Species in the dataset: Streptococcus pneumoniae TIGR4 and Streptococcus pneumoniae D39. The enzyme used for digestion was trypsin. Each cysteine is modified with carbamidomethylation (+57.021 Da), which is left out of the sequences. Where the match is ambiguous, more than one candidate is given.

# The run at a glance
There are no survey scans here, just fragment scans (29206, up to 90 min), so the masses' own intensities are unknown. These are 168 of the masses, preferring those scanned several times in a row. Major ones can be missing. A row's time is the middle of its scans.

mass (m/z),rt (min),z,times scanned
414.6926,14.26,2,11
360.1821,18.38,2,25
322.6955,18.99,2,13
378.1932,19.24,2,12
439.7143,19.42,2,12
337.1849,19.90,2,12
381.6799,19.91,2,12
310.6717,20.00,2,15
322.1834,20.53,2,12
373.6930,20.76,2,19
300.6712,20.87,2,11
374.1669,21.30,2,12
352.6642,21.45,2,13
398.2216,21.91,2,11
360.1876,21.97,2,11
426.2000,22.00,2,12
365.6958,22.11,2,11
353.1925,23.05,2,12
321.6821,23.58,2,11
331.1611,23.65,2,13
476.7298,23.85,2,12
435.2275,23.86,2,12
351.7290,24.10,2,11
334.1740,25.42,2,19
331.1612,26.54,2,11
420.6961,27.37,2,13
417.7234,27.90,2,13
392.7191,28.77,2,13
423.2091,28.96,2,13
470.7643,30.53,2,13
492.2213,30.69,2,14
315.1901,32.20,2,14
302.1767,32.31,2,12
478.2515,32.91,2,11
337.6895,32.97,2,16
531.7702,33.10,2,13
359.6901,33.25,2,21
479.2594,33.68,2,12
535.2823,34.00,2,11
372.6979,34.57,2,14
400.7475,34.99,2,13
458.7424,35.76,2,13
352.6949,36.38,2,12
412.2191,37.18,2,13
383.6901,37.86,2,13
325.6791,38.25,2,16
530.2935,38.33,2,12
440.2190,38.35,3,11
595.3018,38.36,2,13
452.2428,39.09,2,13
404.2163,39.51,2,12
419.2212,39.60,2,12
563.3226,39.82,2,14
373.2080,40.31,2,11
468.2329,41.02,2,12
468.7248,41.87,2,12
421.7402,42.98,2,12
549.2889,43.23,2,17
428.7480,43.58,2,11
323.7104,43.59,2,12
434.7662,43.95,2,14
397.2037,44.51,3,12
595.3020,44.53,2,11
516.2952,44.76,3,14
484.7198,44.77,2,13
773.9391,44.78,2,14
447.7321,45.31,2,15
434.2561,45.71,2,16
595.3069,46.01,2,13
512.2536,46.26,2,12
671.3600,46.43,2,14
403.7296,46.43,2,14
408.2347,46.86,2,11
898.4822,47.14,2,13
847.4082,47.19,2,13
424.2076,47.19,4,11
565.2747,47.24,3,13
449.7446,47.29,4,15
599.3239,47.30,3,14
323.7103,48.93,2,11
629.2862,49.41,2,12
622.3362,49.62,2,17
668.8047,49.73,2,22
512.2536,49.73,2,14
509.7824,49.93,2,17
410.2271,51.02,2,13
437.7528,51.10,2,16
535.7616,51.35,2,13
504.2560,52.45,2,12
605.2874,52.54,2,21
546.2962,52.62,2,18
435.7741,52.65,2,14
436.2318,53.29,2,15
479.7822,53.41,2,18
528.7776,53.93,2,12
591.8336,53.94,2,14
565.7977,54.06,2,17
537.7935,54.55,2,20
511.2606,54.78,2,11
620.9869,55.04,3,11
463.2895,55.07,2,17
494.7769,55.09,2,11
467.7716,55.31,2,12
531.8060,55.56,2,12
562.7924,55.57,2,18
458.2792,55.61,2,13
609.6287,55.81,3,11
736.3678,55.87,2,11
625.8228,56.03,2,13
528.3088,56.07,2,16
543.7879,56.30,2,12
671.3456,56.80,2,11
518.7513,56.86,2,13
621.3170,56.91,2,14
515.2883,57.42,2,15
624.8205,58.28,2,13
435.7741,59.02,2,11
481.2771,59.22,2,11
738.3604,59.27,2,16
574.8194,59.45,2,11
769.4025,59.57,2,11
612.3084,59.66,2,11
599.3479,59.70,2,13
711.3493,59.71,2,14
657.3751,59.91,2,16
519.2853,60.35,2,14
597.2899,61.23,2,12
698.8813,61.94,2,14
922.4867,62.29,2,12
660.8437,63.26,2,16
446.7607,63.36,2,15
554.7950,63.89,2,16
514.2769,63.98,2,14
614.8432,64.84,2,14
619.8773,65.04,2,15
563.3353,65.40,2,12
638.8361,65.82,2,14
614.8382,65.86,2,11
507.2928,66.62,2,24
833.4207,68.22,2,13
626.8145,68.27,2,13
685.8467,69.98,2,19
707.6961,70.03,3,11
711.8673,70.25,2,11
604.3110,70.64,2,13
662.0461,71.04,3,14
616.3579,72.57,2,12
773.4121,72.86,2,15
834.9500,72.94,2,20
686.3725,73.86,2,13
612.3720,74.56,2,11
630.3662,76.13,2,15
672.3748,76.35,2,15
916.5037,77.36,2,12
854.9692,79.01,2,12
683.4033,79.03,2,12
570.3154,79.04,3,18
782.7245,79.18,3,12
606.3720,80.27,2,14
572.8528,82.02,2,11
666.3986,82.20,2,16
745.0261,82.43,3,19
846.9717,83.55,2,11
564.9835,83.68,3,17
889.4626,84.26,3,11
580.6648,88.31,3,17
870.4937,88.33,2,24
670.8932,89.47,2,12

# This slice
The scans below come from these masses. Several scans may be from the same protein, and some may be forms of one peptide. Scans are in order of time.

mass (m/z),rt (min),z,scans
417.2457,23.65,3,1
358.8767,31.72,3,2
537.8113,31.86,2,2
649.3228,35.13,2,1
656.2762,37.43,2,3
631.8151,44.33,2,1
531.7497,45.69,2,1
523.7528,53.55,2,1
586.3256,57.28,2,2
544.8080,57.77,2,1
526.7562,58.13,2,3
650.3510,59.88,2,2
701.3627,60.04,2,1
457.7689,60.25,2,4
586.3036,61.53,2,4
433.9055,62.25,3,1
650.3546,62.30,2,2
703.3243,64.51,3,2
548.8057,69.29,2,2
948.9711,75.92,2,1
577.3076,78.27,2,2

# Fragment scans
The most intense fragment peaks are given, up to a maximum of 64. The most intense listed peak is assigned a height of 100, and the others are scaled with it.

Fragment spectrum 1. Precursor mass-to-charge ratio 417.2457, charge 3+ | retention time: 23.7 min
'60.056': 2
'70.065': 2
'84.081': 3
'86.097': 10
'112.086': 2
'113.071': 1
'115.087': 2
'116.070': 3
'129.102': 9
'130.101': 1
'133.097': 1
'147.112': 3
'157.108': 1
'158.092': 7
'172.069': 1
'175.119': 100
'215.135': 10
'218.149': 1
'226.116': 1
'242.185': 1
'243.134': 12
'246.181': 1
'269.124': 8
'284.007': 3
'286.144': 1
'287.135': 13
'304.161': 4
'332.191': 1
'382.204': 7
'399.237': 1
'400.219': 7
Ion assignments: none
Call: no peptide assigned

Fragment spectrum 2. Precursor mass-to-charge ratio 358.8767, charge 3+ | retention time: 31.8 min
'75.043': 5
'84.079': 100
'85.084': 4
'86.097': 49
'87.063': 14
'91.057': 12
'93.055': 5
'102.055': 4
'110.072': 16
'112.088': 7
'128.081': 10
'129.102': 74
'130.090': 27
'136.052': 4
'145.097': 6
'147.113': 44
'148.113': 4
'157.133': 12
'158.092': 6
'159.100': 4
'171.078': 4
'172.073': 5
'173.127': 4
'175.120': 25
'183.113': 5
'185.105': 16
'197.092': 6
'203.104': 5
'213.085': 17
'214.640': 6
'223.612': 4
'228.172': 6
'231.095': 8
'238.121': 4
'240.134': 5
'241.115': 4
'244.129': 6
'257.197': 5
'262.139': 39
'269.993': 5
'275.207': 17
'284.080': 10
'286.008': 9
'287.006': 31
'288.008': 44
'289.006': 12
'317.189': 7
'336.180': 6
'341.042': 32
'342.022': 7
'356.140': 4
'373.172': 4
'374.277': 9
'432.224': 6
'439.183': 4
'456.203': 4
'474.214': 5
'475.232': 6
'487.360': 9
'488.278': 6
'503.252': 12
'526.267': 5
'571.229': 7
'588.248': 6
Ion assignments:
m/z 147.113: y1+
m/z 275.207: y2+
m/z 374.277: y3+
m/z 487.360: y4+
m/z 373.172: b3+
m/z 129.102: y1-H2O+
m/z 257.197: y2-H2O+
m/z 240.134: b2-H2O+
m/z 241.115: b2-NH3+
m/z 86.097: imm L/I
m/z 102.055: imm E
Call: KEDTNLVKK
Estimated confidence: 99%

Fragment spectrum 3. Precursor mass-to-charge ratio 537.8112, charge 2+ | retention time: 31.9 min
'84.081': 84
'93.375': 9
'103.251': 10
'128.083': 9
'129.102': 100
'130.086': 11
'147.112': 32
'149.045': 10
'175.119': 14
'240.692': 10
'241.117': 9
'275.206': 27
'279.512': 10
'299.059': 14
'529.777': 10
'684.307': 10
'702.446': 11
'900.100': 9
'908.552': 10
Ion assignments:
m/z 147.112: y1+
m/z 275.206: y2+
m/z 702.446: y6+
m/z 129.102: y1-H2O+
m/z 130.086: y1-NH3+
m/z 241.117: b2-NH3+
m/z 684.307: b6-NH3+
m/z 84.081: imm K-NH3
Call: KEDTNLVKK
Estimated confidence: 90%

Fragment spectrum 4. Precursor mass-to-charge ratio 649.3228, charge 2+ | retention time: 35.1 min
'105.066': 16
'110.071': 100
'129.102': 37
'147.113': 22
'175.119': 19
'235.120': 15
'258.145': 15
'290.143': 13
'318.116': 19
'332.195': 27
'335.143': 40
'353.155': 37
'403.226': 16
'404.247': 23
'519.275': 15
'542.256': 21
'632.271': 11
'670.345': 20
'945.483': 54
Ion assignments:
m/z 147.113: y1+
m/z 404.247: y3+
m/z 519.275: y4+
m/z 945.483: y8+
m/z 353.155: b3+
m/z 129.102: y1-H2O+
m/z 258.145: y2-H2O+
m/z 335.143: b3-H2O+
m/z 110.071: imm H
Call: SQHPDLTDKEK
Estimated confidence: 90%

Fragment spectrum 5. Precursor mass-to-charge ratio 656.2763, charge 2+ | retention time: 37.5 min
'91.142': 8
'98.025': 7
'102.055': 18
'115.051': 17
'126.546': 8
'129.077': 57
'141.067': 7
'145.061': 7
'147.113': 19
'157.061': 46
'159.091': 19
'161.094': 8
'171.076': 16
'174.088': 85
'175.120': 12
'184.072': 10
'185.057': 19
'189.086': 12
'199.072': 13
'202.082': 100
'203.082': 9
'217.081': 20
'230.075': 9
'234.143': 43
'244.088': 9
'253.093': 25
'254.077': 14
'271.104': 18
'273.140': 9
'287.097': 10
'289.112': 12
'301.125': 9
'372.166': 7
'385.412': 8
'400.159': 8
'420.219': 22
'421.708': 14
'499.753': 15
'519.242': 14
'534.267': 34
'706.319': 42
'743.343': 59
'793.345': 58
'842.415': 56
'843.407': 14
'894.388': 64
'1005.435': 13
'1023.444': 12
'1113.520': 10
Ion assignments:
m/z 147.113: y1+
m/z 234.143: y2+
m/z 420.219: y3+
m/z 534.267: y4+
m/z 706.319: y6+
m/z 793.345: y7+
m/z 894.388: y8+
m/z 1023.444: y9+
m/z 202.082: b2+
m/z 289.112: b3+
m/z 1005.435: y9-H2O+
m/z 184.072: b2-H2O+
m/z 185.057: b2-NH3+
m/z 271.104: b3-H2O+
m/z 174.088: a2+
m/z 145.061: internal SG
m/z 161.094: internal TS-CO
m/z 171.076: internal TS-H2O
m/z 189.086: internal TS
m/z 199.072: internal SE-H2O
m/z 217.081: internal SE
m/z 230.075: internal DN
m/z 287.097: internal GDN
m/z 102.055: imm E
m/z 159.091: imm W
Call: NSSETSGDNWSK
Estimated confidence: 99%

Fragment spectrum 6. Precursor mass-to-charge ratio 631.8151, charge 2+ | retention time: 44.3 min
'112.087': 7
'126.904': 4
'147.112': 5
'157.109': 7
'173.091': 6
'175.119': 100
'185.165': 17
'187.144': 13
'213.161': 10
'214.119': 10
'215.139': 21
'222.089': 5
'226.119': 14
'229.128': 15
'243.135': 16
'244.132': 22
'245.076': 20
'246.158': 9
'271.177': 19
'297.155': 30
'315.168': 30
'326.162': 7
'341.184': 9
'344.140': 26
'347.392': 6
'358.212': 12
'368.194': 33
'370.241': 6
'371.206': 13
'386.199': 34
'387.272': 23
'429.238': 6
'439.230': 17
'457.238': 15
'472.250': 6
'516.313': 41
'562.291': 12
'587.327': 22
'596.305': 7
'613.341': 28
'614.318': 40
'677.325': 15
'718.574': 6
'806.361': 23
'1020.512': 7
Ion assignments:
m/z 175.119: y1+
m/z 246.158: y2+
m/z 562.291: y5+
m/z 677.325: y6+
m/z 806.361: y7+
m/z 1020.512: y9+
m/z 243.135: b2+
m/z 157.109: y1-H2O+
m/z 229.128: y2-NH3+
m/z 215.139: a2+
m/z 112.087: imm R-NH3
Call: LETIEDSQTAR
Estimated confidence: 99%

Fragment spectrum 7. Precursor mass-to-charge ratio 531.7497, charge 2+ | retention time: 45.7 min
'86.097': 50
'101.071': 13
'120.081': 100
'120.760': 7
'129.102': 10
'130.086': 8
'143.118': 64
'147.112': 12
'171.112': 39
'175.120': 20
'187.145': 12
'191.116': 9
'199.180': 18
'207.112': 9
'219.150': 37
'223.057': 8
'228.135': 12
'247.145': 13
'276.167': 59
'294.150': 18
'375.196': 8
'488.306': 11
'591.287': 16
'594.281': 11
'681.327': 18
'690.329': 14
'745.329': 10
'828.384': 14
Ion assignments:
m/z 147.112: y1+
m/z 294.150: y2+
m/z 745.329: y6+
m/z 171.112: b2+
m/z 129.102: y1-H2O+
m/z 130.086: y1-NH3+
m/z 828.384: y7-CH4SO+
m/z 143.118: a2+
m/z 120.081: imm F
Call: VAFSNSYM[Oxidation]K
Estimated confidence: 99%

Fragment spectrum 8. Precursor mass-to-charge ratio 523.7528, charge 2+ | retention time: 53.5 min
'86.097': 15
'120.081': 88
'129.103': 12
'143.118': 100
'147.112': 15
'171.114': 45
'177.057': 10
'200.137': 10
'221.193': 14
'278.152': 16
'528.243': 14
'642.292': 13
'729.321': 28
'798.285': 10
Compared with scan 7, the neutral mass is about 15.99 Da lighter. Shared peaks include that scan's b2+ and y1+. Moved by the same mass: scan 7's y2+ to 278.152, y6+ to 729.321.
Ion assignments:
m/z 147.112: y1+
m/z 278.152: y2+
m/z 528.243: y4+
m/z 642.292: y5+
m/z 729.321: y6+
m/z 171.114: b2+
m/z 129.103: y1-H2O+
m/z 143.118: a2+
m/z 120.081: imm F
Call: VAFSNSYMK
Estimated confidence: 99%

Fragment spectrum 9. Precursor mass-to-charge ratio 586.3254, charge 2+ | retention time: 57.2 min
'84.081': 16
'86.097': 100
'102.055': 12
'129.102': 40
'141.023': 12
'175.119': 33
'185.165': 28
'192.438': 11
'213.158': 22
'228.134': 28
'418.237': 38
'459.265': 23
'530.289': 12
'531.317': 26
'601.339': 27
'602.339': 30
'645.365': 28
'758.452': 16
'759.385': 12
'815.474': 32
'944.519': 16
Ion assignments:
m/z 175.119: y1+
m/z 418.237: y4+
m/z 531.317: y5+
m/z 645.365: y6+
m/z 758.452: y7+
m/z 815.474: y8+
m/z 944.519: y9+
m/z 228.134: b2+
m/z 86.097: imm L/I
m/z 102.055: imm E
Call: INEGLNIGSVR
Estimated confidence: 99%

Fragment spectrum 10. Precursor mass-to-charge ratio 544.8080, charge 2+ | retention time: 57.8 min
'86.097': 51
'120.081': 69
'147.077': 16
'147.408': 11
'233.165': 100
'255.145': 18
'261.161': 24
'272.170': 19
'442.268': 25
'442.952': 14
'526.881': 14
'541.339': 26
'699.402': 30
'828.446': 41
Ion assignments:
m/z 272.170: y2+
m/z 442.268: y4+
m/z 541.339: y5+
m/z 699.402: y7+
m/z 828.446: y8+
m/z 261.161: b2+
m/z 255.145: y2-NH3+
m/z 233.165: a2+
m/z 86.097: imm L/I
m/z 120.081: imm F
Call: FIESAVAVPR
Estimated confidence: 99%

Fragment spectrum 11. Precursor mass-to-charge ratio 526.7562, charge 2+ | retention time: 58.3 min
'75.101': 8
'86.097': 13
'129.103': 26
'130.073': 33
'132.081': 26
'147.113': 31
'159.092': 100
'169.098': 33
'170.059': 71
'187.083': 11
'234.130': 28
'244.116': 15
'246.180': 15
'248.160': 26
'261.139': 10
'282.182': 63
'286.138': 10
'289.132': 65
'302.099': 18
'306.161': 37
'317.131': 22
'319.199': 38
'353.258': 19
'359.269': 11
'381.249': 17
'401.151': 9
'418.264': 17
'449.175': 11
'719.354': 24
Ion assignments:
m/z 147.113: y1+
m/z 248.160: y2+
m/z 319.199: y3+
m/z 418.264: y4+
m/z 719.354: y7+
m/z 129.103: y1-H2O+
m/z 306.161: a2+
m/z 286.138: internal DVA
m/z 302.099: internal GED
m/z 159.092: imm W
Call: WFGEDVATK
Estimated confidence: 99%

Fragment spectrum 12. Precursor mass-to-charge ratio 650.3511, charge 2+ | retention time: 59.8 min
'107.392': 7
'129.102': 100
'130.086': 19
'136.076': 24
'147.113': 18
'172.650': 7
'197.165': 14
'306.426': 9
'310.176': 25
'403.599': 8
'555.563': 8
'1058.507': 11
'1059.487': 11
Ion assignments:
m/z 147.113: y1+
m/z 310.176: y2+
m/z 1058.507: y9+
m/z 129.102: y1-H2O+
m/z 130.086: y1-NH3+
m/z 136.076: imm Y
Call: KINEAFSSLYK
Estimated confidence: 90%

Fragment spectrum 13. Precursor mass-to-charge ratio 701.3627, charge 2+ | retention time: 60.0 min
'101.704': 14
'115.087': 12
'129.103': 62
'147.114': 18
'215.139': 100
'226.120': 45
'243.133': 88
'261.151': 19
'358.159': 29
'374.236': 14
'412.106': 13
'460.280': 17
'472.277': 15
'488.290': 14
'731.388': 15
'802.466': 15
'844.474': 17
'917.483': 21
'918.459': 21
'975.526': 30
Ion assignments:
m/z 147.114: y1+
m/z 261.151: y2+
m/z 374.236: y3+
m/z 488.290: y4+
m/z 917.483: y8+
m/z 243.133: b2+
m/z 129.103: y1-H2O+
m/z 215.139: a2+
m/z 358.159: internal LED
Call: IELEDVSQNLNK
Estimated confidence: 99%

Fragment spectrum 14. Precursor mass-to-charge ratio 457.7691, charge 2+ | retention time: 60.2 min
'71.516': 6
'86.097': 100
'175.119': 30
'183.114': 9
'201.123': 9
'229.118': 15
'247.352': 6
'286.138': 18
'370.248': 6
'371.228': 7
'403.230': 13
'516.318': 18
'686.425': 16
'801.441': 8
Ion assignments:
m/z 175.119: y1+
m/z 403.230: y3+
m/z 516.318: y4+
m/z 686.425: y6+
m/z 801.441: y7+
m/z 229.118: b2+
m/z 286.138: b3+
m/z 201.123: a2+
m/z 86.097: imm L/I
Call: IDGLLIDR
Estimated confidence: 99%

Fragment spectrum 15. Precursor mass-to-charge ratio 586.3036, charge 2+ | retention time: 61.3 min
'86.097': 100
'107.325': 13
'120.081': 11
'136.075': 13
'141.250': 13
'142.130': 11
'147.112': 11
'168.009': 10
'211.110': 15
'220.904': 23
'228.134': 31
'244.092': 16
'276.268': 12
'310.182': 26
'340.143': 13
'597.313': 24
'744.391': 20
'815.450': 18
Ion assignments:
m/z 147.112: y1+
m/z 744.391: y6+
m/z 228.134: b2+
m/z 211.110: b2-NH3+
m/z 244.092: internal NE
m/z 86.097: imm L/I
m/z 120.081: imm F
m/z 136.075: imm Y
Call: INEAFSSLYK
Estimated confidence: 99%

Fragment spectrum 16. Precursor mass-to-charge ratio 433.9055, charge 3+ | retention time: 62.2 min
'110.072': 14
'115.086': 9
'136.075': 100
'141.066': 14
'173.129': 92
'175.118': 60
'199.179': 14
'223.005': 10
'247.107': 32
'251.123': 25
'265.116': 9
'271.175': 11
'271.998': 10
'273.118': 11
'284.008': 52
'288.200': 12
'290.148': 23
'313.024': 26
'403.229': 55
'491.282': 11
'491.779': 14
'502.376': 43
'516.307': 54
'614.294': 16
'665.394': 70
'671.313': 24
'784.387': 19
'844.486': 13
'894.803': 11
Relative to scan 14, the neutral mass is about 385.17 Da heavier. The peaks in common include that scan's y1+, y3+ and y4+. Moved by the same mass: that scan's b2+ to 614.294 (b5+ here), b3+ to 671.313 (b6+ here).
Ion assignments:
m/z 175.118: y1+
m/z 290.148: y2+
m/z 403.229: y3+
m/z 516.307: y4+
m/z 614.294: b5+
m/z 671.313: b6+
m/z 784.387: b7+
m/z 273.118: y2-NH3+
Call: NDRIDGLLIDR
Estimated confidence: 99%

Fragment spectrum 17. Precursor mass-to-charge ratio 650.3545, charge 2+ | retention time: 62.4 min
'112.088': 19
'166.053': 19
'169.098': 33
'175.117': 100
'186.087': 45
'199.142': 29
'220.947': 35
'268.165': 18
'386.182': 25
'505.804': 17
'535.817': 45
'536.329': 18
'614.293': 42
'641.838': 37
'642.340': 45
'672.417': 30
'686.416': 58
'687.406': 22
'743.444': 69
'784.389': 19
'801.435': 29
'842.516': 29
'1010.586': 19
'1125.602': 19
The same neutral mass as scan 16, in a different charge state and at about the same time. Shared peaks include that scan's b5+, b7+ and y1+.
Ion assignments:
m/z 175.117: y1+
m/z 686.416: y6+
m/z 801.435: y7+
m/z 535.817: y9++
m/z 386.182: b3+
m/z 614.293: b5+
m/z 784.389: b7+
m/z 1125.602: b10+
m/z 641.838: precursor-NH3++
m/z 112.088: imm R-NH3
m/z 642.340: precursor-NH3++ M+1
Call: NDRIDGLLIDR
Estimated confidence: 99%

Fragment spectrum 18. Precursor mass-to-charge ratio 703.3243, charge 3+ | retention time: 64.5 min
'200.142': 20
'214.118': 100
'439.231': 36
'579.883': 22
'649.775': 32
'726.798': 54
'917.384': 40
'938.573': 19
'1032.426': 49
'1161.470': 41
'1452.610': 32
Ion assignments:
m/z 439.231: y3+
m/z 917.384: y7+
m/z 1032.426: y8+
m/z 1161.470: y9+
m/z 649.775: y10++
m/z 1452.610: y12+
m/z 726.798: y12++
m/z 214.118: b2+
Call: VNILDTPGHEDFSEDTYR
Estimated confidence: 90%

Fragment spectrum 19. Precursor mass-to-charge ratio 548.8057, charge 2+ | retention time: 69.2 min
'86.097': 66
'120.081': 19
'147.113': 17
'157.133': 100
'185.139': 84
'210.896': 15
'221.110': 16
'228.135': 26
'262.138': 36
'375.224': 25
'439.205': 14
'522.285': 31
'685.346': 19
Ion assignments:
m/z 147.113: y1+
m/z 262.138: y2+
m/z 375.224: y3+
m/z 522.285: y4+
m/z 685.346: y5+
m/z 157.133: a2+
m/z 228.135: internal VQ
m/z 86.097: imm L/I
m/z 120.081: imm F
Call: ALVQYFIDK
Estimated confidence: 99%

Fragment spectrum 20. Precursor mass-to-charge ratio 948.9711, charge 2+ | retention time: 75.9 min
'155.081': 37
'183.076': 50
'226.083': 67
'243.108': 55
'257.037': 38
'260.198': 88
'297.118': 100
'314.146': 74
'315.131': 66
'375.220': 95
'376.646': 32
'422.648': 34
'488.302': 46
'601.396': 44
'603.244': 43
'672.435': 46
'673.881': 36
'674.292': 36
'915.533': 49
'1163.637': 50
Ion assignments:
m/z 260.198: y2+
m/z 375.220: y3+
m/z 488.302: y4+
m/z 601.396: y5+
m/z 672.435: y6+
m/z 1163.637: y10+
m/z 315.131: b3+
m/z 183.076: b2-H2O+
m/z 297.118: b3-H2O+
m/z 243.108: internal NQ
m/z 314.146: internal ANQ
Call: EANQYQTFNEALIDLK
Estimated confidence: 90%

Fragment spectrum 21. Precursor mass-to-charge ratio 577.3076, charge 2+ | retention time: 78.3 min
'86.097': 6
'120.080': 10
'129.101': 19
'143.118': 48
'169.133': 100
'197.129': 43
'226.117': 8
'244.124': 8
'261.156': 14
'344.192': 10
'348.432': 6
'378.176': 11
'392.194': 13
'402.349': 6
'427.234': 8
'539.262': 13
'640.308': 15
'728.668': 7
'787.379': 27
Ion assignments:
m/z 261.156: y2+
m/z 392.194: y3+
m/z 539.262: y4+
m/z 640.308: y5+
m/z 787.379: y6+
m/z 129.101: y1-H2O+
m/z 143.118: a2+
m/z 86.097: imm L/I
m/z 120.080: imm F
Call: GIPVFTFMNK
Estimated confidence: 99%

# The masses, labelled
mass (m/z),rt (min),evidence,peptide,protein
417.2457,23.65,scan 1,not assigned,-
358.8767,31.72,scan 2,KEDTNLVKK,aatB
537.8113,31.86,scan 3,KEDTNLVKK,aatB
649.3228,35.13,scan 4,SQHPDLTDKEK,galT2
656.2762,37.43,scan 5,NSSETSGDNWSK,aatB
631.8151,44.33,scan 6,LETIEDSQTAR,galT2
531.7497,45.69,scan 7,VAFSNSYM[Oxidation]K,aatB
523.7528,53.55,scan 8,VAFSNSYMK,aatB
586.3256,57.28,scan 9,INEGLNIGSVR,N-acetylneuraminate lyase (A0A0H2UR28)
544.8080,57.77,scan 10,FIESAVAVPR,dltA
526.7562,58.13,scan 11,WFGEDVATK,aatB
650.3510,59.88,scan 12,KINEAFSSLYK,aatB
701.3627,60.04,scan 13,IELEDVSQNLNK,dltA
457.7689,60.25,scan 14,IDGLLIDR,aatB
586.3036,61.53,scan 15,INEAFSSLYK,aatB
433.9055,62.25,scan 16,NDRIDGLLIDR,aatB
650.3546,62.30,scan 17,NDRIDGLLIDR,aatB
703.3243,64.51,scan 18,VNILDTPGHEDFSEDTYR,prfC
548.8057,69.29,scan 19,ALVQYFIDK,N-acetylneuraminate lyase (A0A0H2UR28)
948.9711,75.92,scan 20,EANQYQTFNEALIDLK,aatB
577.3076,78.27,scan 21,GIPVFTFMNK,prfC

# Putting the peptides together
- Scans 2, 3, 5, 7, 8, 11, 12, 14, 15, 16, 17 and 20: 9 peptides of Amino acid ABC transporter, amino acid-binding protein (aatB, A0A0H2ZLG0). These scans cover residues 23-34, 116-124, 175-201, 235-253 and 264-272 of its 278 residues.
- Scans 4 and 6: 2 peptides of Galactose-1-phosphate uridylyltransferase 2 (galT2, Q97NZ7). These scans cover residues 61-71 and 438-448 of its 493 residues.
- Scans 9 and 19: 2 peptides of N-acetylneuraminate lyase (SP_1676, A0A0H2UR28). These scans cover residues 31-39 and 266-276 of its 305 residues.
- Scans 10 and 13: 2 peptides of D-alanine--D-alanyl carrier protein ligase (dltA, Q04HZ7). These scans cover residues 416-427 and 430-439 of its 516 residues.
- Scans 18 and 21: 2 peptides of Peptide chain release factor 3 (prfC, Q04M39). These scans cover residues 81-98 and 131-140 of its 514 residues.